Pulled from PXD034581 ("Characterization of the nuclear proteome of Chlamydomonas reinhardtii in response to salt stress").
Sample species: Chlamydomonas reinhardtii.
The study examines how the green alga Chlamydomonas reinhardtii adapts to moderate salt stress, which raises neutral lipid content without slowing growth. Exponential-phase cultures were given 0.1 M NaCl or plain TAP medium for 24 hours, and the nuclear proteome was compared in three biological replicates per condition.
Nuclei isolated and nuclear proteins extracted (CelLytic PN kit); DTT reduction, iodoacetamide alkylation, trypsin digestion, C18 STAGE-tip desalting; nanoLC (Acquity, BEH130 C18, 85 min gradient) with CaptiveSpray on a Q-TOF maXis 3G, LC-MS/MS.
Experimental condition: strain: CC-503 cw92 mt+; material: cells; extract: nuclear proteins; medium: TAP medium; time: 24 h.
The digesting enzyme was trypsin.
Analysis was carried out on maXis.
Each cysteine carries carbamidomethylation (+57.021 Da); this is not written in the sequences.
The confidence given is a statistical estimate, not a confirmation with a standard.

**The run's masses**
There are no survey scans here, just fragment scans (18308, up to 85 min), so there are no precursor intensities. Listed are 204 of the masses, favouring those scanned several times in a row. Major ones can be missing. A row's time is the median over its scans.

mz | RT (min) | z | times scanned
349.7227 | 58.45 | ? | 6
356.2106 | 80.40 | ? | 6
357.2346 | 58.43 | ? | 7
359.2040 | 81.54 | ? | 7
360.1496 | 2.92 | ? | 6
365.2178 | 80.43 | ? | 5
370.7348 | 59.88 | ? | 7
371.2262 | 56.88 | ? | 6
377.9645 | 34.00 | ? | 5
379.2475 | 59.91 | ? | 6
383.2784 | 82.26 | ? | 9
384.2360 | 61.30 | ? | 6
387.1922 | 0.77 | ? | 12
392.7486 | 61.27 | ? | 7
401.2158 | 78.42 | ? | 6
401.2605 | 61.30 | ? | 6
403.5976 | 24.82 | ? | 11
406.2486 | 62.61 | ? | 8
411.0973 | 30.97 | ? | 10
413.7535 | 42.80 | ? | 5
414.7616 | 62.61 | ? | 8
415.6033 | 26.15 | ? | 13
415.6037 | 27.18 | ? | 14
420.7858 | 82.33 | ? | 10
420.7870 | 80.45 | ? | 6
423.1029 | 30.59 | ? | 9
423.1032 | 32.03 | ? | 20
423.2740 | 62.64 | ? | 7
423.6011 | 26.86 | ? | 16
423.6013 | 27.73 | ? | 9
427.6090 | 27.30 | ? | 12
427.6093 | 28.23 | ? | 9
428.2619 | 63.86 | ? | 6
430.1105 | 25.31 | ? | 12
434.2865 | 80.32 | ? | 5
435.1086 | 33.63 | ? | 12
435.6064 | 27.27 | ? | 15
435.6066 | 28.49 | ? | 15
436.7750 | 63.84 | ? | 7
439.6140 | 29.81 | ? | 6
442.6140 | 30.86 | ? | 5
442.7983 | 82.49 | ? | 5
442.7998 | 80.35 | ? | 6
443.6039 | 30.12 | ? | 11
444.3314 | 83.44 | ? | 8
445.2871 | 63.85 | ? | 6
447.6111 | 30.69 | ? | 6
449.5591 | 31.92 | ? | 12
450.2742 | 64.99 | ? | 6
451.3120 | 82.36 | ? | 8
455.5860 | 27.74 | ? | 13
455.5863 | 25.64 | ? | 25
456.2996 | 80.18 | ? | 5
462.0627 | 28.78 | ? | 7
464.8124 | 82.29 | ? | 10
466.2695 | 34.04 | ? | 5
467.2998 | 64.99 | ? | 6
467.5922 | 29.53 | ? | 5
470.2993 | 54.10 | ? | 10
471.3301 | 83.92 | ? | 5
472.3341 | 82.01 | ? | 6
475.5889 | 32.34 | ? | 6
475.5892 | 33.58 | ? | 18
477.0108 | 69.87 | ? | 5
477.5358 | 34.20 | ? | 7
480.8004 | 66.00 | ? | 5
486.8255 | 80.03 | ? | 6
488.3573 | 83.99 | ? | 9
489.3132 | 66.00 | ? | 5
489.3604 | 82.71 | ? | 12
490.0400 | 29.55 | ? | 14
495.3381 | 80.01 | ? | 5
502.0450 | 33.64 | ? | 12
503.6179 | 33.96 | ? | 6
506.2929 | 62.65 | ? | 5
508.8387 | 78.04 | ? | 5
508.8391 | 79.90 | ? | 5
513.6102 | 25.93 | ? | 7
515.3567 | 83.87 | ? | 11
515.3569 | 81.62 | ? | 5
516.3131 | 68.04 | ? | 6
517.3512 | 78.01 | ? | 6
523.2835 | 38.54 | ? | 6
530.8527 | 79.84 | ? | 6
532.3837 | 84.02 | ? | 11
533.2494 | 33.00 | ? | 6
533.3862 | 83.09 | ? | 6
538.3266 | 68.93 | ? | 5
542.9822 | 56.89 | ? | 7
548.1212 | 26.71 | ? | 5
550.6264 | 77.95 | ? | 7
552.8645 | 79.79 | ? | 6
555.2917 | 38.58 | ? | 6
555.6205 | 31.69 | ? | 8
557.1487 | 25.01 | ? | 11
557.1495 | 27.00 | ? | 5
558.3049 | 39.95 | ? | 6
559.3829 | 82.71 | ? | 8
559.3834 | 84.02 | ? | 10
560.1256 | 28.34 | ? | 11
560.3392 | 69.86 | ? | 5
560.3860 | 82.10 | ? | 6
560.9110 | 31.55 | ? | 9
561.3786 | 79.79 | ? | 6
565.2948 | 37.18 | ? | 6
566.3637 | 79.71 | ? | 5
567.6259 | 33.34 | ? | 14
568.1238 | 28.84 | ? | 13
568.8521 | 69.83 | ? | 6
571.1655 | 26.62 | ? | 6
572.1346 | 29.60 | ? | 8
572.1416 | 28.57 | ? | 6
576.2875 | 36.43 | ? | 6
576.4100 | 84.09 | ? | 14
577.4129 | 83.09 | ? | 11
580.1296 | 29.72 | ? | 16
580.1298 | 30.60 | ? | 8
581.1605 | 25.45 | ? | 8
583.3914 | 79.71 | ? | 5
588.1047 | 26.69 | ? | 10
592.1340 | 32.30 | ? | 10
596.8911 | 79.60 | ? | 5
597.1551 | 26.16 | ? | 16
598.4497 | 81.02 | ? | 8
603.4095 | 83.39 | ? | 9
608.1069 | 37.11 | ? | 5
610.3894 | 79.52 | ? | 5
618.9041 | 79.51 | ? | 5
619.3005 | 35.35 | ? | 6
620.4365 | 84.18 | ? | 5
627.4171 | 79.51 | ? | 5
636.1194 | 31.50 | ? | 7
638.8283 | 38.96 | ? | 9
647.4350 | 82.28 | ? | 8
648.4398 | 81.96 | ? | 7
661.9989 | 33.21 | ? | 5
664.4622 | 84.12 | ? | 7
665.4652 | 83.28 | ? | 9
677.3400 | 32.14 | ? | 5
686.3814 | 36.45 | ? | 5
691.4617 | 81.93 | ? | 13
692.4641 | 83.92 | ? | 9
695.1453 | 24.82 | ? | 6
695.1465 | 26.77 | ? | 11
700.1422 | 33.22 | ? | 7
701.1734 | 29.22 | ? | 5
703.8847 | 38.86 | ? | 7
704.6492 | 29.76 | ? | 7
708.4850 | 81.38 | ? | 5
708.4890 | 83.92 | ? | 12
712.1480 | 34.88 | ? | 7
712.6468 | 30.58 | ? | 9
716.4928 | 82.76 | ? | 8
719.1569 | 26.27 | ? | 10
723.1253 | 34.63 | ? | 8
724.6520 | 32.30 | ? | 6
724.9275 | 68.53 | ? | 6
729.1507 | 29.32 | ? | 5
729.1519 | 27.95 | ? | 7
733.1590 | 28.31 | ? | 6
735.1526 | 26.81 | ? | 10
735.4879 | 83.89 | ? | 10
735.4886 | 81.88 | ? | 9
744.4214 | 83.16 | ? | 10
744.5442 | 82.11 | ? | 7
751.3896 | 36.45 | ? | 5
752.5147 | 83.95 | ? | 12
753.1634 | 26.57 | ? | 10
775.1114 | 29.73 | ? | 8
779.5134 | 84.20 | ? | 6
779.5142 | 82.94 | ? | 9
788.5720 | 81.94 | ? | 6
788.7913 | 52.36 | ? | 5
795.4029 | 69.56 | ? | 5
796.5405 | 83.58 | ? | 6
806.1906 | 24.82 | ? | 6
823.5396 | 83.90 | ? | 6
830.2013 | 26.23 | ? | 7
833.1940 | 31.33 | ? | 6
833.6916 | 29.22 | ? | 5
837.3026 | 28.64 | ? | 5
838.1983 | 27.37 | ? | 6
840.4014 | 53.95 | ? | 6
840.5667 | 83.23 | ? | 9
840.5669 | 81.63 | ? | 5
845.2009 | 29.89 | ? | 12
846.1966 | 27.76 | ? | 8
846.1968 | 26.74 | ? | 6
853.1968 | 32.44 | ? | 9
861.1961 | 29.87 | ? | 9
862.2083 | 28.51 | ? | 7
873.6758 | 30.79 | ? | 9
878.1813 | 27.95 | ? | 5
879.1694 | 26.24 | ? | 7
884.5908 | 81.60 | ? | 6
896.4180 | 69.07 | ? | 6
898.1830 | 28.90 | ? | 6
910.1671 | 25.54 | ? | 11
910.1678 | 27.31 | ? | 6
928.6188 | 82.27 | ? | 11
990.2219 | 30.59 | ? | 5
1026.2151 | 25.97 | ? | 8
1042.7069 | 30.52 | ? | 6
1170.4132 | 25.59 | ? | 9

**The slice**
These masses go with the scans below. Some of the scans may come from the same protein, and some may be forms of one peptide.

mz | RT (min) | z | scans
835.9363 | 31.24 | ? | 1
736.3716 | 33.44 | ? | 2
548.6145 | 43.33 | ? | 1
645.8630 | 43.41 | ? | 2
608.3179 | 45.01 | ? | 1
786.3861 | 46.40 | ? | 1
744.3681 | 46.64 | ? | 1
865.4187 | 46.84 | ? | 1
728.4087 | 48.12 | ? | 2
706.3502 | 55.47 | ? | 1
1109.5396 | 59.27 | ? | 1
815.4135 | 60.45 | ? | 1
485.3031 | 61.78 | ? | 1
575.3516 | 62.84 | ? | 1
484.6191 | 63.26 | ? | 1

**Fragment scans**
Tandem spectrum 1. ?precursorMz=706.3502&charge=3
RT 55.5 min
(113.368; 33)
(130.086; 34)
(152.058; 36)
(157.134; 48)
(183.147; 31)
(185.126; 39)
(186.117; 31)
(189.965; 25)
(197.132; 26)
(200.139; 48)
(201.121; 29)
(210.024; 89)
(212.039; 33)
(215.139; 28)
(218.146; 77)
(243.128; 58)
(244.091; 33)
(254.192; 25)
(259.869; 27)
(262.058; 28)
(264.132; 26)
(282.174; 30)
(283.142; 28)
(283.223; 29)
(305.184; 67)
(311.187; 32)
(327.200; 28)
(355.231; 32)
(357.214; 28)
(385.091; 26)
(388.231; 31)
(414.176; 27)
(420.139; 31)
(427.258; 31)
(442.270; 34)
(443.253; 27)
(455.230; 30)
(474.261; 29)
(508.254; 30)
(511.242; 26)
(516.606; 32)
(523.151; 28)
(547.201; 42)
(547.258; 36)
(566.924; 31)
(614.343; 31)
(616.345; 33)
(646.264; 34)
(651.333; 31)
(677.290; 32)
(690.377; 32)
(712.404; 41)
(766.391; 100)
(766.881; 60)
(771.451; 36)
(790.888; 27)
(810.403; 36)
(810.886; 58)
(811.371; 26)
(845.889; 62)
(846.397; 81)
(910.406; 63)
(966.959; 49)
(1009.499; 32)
Assigned peaks: y2+ = 218.146; y3+ = 305.184; y16++ = 845.889; y17++ = 910.406; y18++ = 966.959; b2+ = 185.126; b4+ = 427.258; y1-NH3+ = 130.086; y2-H2O+ = 200.139; y2-NH3+ = 201.121; a2+ = 157.134; internal HFE = 414.176; y16++ iso1 = 846.397
Possible peptides:
* ALIEAGASCVHFEDQLASAK - weak
From: isocitrate lyase (CHLRE_06g282800v5, A8J244), if the peptide is right

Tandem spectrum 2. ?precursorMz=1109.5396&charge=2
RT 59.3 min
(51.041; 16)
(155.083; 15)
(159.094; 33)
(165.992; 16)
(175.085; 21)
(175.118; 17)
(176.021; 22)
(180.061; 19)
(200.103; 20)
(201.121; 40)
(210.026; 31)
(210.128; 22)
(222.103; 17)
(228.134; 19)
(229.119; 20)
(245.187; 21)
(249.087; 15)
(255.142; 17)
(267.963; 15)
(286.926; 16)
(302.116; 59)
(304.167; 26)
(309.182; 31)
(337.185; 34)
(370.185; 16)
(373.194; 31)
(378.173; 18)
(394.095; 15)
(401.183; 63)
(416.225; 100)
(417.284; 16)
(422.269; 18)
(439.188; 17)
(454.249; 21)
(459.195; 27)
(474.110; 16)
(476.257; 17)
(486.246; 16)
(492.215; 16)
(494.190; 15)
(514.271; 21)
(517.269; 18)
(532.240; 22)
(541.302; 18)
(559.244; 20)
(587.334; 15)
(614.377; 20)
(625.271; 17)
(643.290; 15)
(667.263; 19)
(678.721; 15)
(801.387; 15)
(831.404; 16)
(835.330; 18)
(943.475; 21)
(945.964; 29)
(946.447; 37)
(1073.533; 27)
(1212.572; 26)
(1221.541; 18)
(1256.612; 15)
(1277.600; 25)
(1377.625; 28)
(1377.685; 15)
Assigned peaks: y1+ = 175.118; y4+ = 416.225; y9+ = 943.475; y13+ = 1377.625; y18++ = 945.964; b2+ = 229.119; y2-NH3+ = 255.142; a2+ = 201.121
Possible peptides:
* EVVPGM(ox)VLTGM(ox)ELAEVDGSPR - weak
* AQPAPARAGSERGHGGGQGGGGER with an M+1 precursor - very weak
More than one peptide fits the precursor and some of the fragments.
From: Thiamine thiazole synthase, chloroplastic (THI1, A8J9T5), if the peptide is right

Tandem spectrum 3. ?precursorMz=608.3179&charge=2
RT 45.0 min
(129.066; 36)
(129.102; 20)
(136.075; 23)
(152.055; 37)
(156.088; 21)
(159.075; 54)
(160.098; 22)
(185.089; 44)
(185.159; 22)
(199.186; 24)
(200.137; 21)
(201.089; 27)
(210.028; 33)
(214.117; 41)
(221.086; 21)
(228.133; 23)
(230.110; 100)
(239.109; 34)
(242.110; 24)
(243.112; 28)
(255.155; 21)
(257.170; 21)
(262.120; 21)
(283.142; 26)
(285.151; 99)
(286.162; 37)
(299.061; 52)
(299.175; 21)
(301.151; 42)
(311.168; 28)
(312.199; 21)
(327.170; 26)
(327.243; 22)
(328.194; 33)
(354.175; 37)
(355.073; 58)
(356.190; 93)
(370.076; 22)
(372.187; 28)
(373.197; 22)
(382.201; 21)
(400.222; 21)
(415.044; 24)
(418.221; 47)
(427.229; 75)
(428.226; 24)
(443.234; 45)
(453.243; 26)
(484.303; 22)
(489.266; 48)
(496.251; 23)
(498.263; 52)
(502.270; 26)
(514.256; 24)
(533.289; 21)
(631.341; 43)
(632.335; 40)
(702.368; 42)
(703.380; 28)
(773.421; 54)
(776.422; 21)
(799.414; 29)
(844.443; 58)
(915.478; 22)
Assigned peaks: y4+ = 418.221; y5+ = 489.266; y7+ = 631.341; y8+ = 702.368; y9+ = 773.421; y10+ = 844.443; y11+ = 915.478; b2+ = 159.075; b3+ = 230.110; b4+ = 301.151; b5+ = 372.187; b6+ = 443.234; b7+ = 514.256; y1-H2O+ = 129.102; y4-H2O+ = 400.222; b4-H2O+ = 283.142; b5-H2O+ = 354.175; b7-H2O+ = 496.251; internal AAA = 214.117; internal AAAA = 285.151
Possible peptides:
* SAAAAAAAAAAAAEK - very strong
From: DDT domain-containing protein (CHLRE_09g400000v5, A0A2K3DCW4)

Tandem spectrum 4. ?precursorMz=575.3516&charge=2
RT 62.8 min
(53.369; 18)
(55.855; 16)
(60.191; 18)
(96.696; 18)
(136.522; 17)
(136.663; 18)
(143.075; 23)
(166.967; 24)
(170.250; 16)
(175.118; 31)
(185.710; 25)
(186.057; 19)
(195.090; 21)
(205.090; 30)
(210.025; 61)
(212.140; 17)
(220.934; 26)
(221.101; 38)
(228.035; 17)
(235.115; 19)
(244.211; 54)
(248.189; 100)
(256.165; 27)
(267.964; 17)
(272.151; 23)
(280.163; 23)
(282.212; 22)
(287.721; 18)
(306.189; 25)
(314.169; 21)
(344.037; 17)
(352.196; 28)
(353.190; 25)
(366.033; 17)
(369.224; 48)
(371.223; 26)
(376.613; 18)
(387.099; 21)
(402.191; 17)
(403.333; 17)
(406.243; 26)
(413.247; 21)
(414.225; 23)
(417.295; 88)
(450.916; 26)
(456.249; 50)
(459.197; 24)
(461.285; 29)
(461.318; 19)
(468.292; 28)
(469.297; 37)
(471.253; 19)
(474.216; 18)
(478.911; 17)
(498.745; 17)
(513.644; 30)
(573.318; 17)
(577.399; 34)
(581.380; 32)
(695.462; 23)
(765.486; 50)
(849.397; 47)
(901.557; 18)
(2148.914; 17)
Assigned peaks: y1+ = 175.118; y3+ = 369.224; y4+ = 468.292; y5+ = 581.380; y7+ = 765.486; b3+ = 256.165; b5+ = 456.249; y3-NH3+ = 352.196
Possible peptides:
* AALEALLVPPR - very strong
From: DDT domain-containing protein (CHLRE_09g400000v5, A0A2K3DCW4)

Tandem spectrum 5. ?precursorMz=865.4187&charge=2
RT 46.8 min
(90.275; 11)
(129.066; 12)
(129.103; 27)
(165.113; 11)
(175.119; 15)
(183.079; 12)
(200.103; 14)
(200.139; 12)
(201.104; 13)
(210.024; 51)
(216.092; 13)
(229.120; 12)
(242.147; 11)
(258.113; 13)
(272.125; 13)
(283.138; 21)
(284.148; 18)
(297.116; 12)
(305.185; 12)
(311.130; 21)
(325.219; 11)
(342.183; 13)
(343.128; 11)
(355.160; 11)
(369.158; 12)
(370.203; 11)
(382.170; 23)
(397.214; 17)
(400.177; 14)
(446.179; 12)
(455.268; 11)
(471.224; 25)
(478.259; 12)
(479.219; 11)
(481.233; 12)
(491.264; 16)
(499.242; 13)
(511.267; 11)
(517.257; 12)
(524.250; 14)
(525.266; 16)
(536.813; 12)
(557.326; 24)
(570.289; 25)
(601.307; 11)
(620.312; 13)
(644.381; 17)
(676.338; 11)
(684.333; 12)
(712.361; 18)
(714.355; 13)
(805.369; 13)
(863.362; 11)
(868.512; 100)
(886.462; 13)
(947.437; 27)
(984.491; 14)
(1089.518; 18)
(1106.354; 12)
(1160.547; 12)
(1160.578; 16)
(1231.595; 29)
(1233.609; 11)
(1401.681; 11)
Assigned peaks: y3+ = 305.185; y9+ = 805.369; y11+ = 947.437; y13+ = 1089.518; y14+ = 1160.547; y15+ = 1231.595; y17+ = 1401.681; b3+ = 258.113; b5+ = 400.177; b6+ = 499.242; b7+ = 570.289; b9+ = 712.361; b2-H2O+ = 183.079; b4-H2O+ = 311.130; b5-H2O+ = 382.170; b6-H2O+ = 481.233; internal AGA = 200.103; internal AAV = 242.147
Possible peptides:
* EAGAAVAAAAAAADEGGAKAS - very strong
From: RRM domain-containing protein (CHLRE_06g288750v5, A0A2K3DQ96)

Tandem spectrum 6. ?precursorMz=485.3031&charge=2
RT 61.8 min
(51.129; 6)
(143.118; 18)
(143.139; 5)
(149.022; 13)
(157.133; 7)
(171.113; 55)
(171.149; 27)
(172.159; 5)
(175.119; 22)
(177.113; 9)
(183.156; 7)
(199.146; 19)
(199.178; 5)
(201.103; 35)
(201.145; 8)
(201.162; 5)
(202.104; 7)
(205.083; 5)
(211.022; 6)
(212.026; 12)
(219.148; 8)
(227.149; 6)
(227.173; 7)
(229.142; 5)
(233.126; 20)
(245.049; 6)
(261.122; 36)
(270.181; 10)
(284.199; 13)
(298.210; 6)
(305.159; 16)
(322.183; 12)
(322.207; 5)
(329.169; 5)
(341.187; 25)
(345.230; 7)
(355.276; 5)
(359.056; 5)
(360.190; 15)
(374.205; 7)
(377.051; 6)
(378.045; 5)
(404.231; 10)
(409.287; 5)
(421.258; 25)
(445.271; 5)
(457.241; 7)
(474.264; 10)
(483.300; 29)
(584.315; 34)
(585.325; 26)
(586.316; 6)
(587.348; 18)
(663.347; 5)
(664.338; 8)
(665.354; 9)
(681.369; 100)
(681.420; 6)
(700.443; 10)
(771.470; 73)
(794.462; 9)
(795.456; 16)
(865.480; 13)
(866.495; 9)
Assigned peaks: y1+ = 175.119; y3+ = 345.230; y4+ = 474.264; y5+ = 587.348; y6+ = 700.443; y7+ = 771.470; b2+ = 199.146; b3+ = 270.181; y4-NH3+ = 457.241; a2+ = 171.149; internal VAL = 284.199; internal ALL = 298.210
Possible peptides:
* VVALLEGLR - strong
From: Coiled-coil domain-containing protein 40 homolog (CCDC40, A8IQT2)

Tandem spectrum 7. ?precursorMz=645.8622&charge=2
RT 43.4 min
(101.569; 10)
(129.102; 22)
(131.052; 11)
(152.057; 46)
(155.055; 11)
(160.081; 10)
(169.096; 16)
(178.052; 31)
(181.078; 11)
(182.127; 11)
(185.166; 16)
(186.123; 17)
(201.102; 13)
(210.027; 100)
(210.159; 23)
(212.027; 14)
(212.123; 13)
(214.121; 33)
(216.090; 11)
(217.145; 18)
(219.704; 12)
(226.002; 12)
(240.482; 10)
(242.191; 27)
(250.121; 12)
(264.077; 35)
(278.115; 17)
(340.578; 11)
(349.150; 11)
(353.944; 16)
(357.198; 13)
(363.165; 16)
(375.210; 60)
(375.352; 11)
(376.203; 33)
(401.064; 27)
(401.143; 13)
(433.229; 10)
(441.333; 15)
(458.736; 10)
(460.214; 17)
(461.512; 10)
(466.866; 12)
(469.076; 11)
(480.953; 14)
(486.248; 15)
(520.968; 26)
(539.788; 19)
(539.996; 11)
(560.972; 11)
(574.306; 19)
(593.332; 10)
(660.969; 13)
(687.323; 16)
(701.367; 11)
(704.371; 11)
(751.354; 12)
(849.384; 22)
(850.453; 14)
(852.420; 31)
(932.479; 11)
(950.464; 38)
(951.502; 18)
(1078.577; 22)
Assigned peaks: y3+ = 375.210; y5+ = 574.306; y8+ = 950.464; y9+ = 1078.577; y9++ = 539.788; y1-H2O+ = 129.102; y3-H2O+ = 357.198; y4-NH3+ = 486.248; a2+ = 185.166
Possible peptides:
* VLKVNYAQPMK - weak
From: RRM domain-containing protein (CHLRE_06g288750v5, A0A2K3DQ96), if the peptide is right

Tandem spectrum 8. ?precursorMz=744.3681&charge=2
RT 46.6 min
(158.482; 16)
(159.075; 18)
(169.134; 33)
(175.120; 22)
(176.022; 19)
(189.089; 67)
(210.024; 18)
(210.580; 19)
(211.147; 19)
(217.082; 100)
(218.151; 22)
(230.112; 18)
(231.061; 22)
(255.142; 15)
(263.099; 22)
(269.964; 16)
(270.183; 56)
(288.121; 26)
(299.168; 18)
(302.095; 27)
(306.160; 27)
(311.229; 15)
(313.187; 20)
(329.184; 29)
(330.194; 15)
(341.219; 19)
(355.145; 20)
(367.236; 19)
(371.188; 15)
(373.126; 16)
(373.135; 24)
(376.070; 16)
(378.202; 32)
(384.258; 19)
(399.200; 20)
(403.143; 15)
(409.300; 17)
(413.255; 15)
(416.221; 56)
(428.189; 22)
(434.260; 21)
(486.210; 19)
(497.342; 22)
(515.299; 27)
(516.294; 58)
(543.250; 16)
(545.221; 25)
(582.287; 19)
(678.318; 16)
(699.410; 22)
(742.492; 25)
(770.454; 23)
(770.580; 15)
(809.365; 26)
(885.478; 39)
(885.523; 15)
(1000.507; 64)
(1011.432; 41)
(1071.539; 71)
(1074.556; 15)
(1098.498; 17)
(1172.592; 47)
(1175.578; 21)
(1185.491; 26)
Assigned peaks: y1+ = 175.120; y4+ = 416.221; y5+ = 515.299; y7+ = 699.410; y8+ = 770.454; y9+ = 885.478; y10+ = 1000.507; y11+ = 1071.539; y12+ = 1172.592; b2+ = 217.082; y2-NH3+ = 255.142; y4-NH3+ = 399.200; a2+ = 189.089; internal TAD = 288.121; internal ADDA = 373.135; internal TADD = 403.143
Possible peptides:
* SEVTADDAALVSGPR - very strong
From: DEK-C domain-containing protein (CHLRE_12g513150v5, A8JH97)

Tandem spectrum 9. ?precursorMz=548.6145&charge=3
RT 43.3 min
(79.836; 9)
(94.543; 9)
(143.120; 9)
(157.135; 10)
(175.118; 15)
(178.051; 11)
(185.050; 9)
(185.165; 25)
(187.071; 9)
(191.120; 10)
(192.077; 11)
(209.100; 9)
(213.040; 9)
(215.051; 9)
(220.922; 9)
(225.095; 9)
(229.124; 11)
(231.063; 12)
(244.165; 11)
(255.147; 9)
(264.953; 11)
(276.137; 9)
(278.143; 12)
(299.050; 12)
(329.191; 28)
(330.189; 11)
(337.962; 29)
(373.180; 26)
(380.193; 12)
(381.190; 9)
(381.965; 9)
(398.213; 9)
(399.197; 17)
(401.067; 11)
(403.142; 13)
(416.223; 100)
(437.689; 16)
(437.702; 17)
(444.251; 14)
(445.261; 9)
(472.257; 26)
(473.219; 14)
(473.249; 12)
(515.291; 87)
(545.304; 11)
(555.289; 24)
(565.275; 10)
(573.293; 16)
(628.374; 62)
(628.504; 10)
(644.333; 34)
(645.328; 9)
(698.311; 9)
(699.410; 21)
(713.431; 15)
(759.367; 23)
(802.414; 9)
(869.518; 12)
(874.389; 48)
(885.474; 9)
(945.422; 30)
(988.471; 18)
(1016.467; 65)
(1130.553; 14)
Compared with scan 8, this peptide measures about 156.10 Da heavier. The peaks in common include that scan's y1+, y4+, y5+, y7+ and y9+. Shifted by that mass: that scan's b2+ to 373.180 (b3+ here).
Assigned peaks: y1+ = 175.118; y3+ = 329.191; y4+ = 416.223; y5+ = 515.291; y6+ = 628.374; y7+ = 699.410; y9+ = 885.474; b3+ = 373.180; b5+ = 573.293; b6+ = 644.333; b7+ = 759.367; b8+ = 874.389; b9+ = 945.422; b9++ = 473.219; b10+ = 1016.467; b11++ = 565.275; y2-NH3+ = 255.147; y4-H2O+ = 398.213; y4-NH3+ = 399.197; b5-H2O+ = 555.289; b5-H2O++ = 278.143; a5+ = 545.304; a10+ = 988.471; internal AD = 187.071; internal TADD = 403.142
Possible peptides:
* RSEVTADDAALVSGPR - very strong
From: DEK-C domain-containing protein (CHLRE_12g513150v5, A8JH97)

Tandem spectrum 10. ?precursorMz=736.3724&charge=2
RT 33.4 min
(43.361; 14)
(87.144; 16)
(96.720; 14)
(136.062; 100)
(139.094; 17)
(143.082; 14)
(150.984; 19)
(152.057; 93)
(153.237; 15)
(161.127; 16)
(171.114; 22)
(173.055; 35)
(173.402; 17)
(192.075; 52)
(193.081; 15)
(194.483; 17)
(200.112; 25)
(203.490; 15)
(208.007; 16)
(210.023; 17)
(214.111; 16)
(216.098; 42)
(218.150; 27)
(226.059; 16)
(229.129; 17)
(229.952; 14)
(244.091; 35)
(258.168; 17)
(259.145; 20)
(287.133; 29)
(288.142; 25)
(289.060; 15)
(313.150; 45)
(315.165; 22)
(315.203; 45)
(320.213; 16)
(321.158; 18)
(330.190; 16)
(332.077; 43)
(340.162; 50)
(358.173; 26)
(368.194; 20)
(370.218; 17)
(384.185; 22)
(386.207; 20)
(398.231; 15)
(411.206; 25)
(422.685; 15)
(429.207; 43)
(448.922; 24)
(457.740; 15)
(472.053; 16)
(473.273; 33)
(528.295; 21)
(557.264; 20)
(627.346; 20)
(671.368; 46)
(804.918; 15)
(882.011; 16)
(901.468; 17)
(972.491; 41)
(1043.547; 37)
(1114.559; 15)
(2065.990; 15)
Assigned peaks: y2+ = 218.150; y3+ = 315.203; y5+ = 473.273; y7+ = 671.368; y9+ = 901.468; y10+ = 972.491; y11+ = 1043.547; y12+ = 1114.559; b3+ = 216.098; b4+ = 287.133; b5+ = 358.173; b6+ = 429.207; b5-H2O+ = 340.162; b6-H2O+ = 411.206
Possible peptides:
* ASGAAAAAETPTGTPAK - very strong
From: DDT domain-containing protein (CHLRE_09g400000v5, A0A2K3DCW4)

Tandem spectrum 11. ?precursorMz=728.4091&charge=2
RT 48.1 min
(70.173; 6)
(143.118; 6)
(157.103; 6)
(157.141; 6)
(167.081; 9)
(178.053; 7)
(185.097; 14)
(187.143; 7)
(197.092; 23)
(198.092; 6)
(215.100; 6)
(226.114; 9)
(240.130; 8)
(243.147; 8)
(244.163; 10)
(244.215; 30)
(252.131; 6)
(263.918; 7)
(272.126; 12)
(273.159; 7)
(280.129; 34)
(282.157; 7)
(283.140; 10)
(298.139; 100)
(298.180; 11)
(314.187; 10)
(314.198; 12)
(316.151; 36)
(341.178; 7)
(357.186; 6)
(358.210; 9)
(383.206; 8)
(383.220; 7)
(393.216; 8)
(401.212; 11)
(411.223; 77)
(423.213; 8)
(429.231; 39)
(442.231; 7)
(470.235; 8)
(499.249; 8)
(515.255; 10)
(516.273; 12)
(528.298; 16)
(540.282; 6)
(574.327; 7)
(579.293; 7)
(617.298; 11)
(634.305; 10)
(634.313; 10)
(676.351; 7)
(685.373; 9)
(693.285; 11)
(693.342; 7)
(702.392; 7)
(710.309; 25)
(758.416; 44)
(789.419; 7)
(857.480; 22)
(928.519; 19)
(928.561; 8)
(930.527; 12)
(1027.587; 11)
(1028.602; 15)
Assigned peaks: y2+ = 244.163; y3+ = 358.210; y5+ = 516.273; y8+ = 758.416; y9+ = 857.480; y10+ = 928.519; y11+ = 1027.587; b2+ = 215.100; b3+ = 316.151; b4+ = 429.231; b5+ = 528.298; y3-NH3+ = 341.178; y4-NH3+ = 442.231; y5-NH3+ = 499.249; b2-H2O+ = 197.092; b3-H2O+ = 298.139; b4-H2O+ = 411.223; internal KGTN = 401.212
Possible peptides:
* (ac)-ATTLVAVGGKGTNPK - very strong
From: RRM domain-containing protein (CHLRE_06g288750v5, A0A2K3DQ96)

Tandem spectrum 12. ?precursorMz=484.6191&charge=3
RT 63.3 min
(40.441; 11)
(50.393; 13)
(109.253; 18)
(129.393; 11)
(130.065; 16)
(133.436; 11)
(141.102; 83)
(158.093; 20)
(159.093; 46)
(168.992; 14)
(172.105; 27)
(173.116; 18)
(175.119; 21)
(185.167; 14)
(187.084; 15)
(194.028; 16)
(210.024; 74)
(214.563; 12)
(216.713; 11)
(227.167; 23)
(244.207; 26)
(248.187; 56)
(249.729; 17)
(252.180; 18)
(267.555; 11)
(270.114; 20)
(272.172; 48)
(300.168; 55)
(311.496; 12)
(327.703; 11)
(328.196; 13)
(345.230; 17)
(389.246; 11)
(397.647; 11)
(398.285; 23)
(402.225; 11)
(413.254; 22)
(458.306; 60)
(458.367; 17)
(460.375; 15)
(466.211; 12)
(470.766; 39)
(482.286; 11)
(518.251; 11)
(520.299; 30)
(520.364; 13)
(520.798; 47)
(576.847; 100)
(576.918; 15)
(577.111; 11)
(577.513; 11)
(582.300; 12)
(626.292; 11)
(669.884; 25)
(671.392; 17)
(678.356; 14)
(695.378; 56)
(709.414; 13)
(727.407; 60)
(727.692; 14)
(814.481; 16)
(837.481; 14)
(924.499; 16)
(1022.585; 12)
Assigned peaks: y1+ = 175.119; y3+ = 345.230; y3++ = 173.116; y4+ = 458.306; y7+ = 727.407; y9++ = 470.766; y10++ = 520.299; y11++ = 576.847; y12++ = 669.884; b2+ = 300.168; b3+ = 413.254; y1-NH3+ = 158.093; y3-NH3+ = 328.196; y10-NH3+ = 1022.585; a2+ = 272.172; immonium W = 159.093
Possible peptides:
* LWLVGRPGDLGLR - very strong
From: DDT domain-containing protein (CHLRE_09g400000v5, A0A2K3DCW4)

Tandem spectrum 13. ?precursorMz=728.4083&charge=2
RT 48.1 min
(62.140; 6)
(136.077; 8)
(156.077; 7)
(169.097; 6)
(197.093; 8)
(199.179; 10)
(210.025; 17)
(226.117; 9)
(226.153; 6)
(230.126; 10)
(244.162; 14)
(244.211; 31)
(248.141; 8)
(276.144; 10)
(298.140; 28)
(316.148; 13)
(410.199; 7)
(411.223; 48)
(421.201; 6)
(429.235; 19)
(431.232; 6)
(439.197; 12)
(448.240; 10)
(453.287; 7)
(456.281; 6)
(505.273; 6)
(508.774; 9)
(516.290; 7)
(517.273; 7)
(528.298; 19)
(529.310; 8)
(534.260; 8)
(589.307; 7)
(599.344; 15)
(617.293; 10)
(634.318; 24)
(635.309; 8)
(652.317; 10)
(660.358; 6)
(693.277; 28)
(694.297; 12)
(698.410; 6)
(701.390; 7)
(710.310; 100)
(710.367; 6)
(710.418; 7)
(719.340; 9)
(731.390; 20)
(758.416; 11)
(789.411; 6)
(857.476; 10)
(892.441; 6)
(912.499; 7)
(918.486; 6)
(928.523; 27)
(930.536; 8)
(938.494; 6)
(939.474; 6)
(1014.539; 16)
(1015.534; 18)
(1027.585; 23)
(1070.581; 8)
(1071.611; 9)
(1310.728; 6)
The same precursor as scan 11 and at about the same time. Recurring here: scan 11's b3+, b4+, b5+, y2+, y8+, y9+, y10+ and y11+.
Assigned peaks: y2+ = 244.162; y7+ = 701.390; y8+ = 758.416; y9+ = 857.476; y10+ = 928.523; y11+ = 1027.585; b3+ = 316.148; b4+ = 429.235; b5+ = 528.298; b6+ = 599.344; b7+ = 698.410; y2-H2O+ = 226.153; b2-H2O+ = 197.093; b3-H2O+ = 298.140; b4-H2O+ = 411.223
Possible peptides:
* (ac)-ATTLVAVGGKGTNPK - very strong
From: RRM domain-containing protein (CHLRE_06g288750v5, A0A2K3DQ96)

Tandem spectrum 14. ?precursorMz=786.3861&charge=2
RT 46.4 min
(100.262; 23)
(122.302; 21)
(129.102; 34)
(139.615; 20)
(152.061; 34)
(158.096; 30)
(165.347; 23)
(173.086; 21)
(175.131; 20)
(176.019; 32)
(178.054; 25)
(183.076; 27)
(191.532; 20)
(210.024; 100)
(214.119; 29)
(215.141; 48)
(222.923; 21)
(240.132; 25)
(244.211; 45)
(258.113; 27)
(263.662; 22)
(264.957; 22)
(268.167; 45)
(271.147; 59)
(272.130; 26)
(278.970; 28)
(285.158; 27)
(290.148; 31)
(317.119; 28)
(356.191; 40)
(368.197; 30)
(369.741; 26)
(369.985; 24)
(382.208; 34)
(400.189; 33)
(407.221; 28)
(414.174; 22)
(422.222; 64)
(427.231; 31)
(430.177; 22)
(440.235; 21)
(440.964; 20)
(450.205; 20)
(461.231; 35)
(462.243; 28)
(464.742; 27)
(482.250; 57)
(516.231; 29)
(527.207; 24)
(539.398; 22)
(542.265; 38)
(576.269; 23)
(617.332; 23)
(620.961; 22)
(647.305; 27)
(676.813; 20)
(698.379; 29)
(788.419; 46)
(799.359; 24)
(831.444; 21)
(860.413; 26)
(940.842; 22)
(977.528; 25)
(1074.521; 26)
Assigned peaks: y5+ = 461.231; y6+ = 576.269; y7+ = 647.305; y10+ = 860.413; b3+ = 258.113; b5+ = 400.189; y1-H2O+ = 129.102; b2-H2O+ = 183.076
Possible peptides:
* EAGAAVAAAAAAADEGGAK - strong
From: RRM domain-containing protein (CHLRE_06g288750v5, A0A2K3DQ96)

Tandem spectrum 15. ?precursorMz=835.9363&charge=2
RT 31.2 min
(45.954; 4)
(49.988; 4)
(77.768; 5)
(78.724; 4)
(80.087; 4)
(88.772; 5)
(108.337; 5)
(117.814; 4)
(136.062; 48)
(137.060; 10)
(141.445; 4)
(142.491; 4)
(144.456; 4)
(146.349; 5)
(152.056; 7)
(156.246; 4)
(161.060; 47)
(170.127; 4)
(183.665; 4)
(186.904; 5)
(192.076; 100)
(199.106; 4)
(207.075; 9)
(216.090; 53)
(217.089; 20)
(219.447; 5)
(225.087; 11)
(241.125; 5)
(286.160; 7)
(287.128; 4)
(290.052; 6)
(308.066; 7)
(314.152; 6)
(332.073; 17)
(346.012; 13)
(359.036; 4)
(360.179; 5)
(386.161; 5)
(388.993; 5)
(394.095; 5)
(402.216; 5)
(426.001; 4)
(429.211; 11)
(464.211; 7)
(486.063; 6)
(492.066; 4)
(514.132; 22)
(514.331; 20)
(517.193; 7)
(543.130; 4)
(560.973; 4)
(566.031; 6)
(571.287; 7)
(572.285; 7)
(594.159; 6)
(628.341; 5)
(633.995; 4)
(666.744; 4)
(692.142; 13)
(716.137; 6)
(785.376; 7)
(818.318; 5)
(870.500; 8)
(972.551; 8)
Against scan 10, this peptide measures about 199.13 Da heavier. The peaks in common include scan 10's b6+. Moved by the same mass: that scan's y3+ to 514.331 (y5+ here), y7+ to 870.500 (y9+ here).
Assigned peaks: y5+ = 514.331; y9+ = 870.500; b6+ = 429.211; b8+ = 571.287
Possible peptides:
* ASGAAAAAETPTGTPAKAK - weak
From: DDT domain-containing protein (CHLRE_09g400000v5, A0A2K3DCW4), if the peptide is right

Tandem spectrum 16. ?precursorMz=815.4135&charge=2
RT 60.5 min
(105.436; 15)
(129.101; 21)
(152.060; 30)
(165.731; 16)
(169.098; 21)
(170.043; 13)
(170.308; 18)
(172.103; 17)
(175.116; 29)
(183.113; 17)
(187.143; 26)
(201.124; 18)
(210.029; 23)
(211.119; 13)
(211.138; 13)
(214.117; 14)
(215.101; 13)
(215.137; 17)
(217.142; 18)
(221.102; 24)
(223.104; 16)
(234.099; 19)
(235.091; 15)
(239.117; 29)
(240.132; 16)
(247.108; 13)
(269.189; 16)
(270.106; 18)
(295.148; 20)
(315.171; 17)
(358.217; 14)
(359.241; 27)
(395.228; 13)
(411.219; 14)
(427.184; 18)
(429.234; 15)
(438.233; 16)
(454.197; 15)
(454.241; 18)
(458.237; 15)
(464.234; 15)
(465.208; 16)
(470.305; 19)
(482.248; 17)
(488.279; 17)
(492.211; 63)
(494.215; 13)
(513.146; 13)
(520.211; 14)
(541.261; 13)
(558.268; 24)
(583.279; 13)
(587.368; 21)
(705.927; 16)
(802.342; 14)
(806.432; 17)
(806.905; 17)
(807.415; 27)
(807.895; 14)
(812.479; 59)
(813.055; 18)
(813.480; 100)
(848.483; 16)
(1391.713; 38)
Assigned peaks: y1+ = 175.116; y3+ = 359.241; y4+ = 488.279; y13+ = 1391.713; b2+ = 239.117; b6+ = 583.279; b2-H2O+ = 221.102; a2+ = 211.119; p-NH3++ = 806.905
Possible peptides:
* HTGSVTMSDIIEIAR - strong
From: Uncharacterized protein (CHLRE_12g528750v5, A8J597)

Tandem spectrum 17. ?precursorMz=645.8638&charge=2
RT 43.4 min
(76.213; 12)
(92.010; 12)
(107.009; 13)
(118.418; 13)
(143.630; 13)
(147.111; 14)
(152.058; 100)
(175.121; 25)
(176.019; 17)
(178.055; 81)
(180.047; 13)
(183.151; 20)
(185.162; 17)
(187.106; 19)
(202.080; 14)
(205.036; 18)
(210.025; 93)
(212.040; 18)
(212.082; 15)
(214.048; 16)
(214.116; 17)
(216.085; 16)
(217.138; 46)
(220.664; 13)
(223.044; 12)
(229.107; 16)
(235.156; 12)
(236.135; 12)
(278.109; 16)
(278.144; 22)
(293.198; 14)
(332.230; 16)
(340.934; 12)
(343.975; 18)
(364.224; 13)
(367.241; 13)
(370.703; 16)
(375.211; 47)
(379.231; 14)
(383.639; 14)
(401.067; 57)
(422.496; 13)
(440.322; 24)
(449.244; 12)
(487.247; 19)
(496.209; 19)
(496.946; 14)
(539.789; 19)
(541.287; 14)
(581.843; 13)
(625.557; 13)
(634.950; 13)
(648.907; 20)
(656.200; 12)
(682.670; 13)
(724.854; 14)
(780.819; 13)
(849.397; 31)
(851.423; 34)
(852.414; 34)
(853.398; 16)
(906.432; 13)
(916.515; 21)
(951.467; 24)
Assigned peaks: no ion series assigned
Possible peptides: unknown

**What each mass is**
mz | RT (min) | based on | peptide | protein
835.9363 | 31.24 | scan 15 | ASGAAAAAETPTGTPAKAK (uncertain) | DDT domain-containing protein (A0A2K3DCW4), if the peptide is right
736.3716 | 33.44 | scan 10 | ASGAAAAAETPTGTPAK | DDT domain-containing protein (A0A2K3DCW4)
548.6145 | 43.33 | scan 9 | RSEVTADDAALVSGPR | DEK-C domain-containing protein (A8JH97)
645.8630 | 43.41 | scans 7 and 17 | VLKVNYAQPMK (only a guess) | RRM domain-containing protein (A0A2K3DQ96), if the peptide is right
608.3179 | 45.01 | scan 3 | SAAAAAAAAAAAAEK | DDT domain-containing protein (A0A2K3DCW4)
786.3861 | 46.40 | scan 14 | EAGAAVAAAAAAADEGGAK | RRM domain-containing protein (A0A2K3DQ96)
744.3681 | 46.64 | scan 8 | SEVTADDAALVSGPR | DEK-C domain-containing protein (A8JH97)
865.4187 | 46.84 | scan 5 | EAGAAVAAAAAAADEGGAKAS | RRM domain-containing protein (A0A2K3DQ96)
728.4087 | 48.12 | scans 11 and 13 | (ac)-ATTLVAVGGKGTNPK | RRM domain-containing protein (A0A2K3DQ96)
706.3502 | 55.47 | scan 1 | ALIEAGASCVHFEDQLASAK (uncertain) | isocitrate lyase (A8J244), if the peptide is right
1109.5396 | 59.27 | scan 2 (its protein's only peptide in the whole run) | EVVPGM(ox)VLTGM(ox)ELAEVDGSPR (uncertain) | THI1, if the peptide is right (rests on one peptide)
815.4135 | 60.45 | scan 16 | HTGSVTMSDIIEIAR | Uncharacterized protein (A8J597)
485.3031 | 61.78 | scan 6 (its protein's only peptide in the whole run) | VVALLEGLR | CCDC40 (rests on one peptide)
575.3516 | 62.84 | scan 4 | AALEALLVPPR | DDT domain-containing protein (A0A2K3DCW4)
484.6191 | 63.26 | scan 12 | LWLVGRPGDLGLR | DDT domain-containing protein (A0A2K3DCW4)

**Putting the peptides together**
- Scans 3, 4, 10 and 12: 4 peptides of DDT domain-containing protein (CHLRE_09g400000v5, A0A2K3DCW4). These scans cover residues 899-915, 1173-1183, 1239-1251 and 1390-1404 of its 1704 residues. Scan 15 may belong here too.
- Scans 5, 11, 13 and 14: 3 peptides of RRM domain-containing protein (CHLRE_06g288750v5, A0A2K3DQ96). These scans cover residues 2-16 and 143-163 of its 163 residues. Scan 7 may belong here too.
- Scans 8 and 9: 2 peptides of DEK-C domain-containing protein (CHLRE_12g513150v5, A8JH97). These scans cover residues 35-50 of its 484 residues.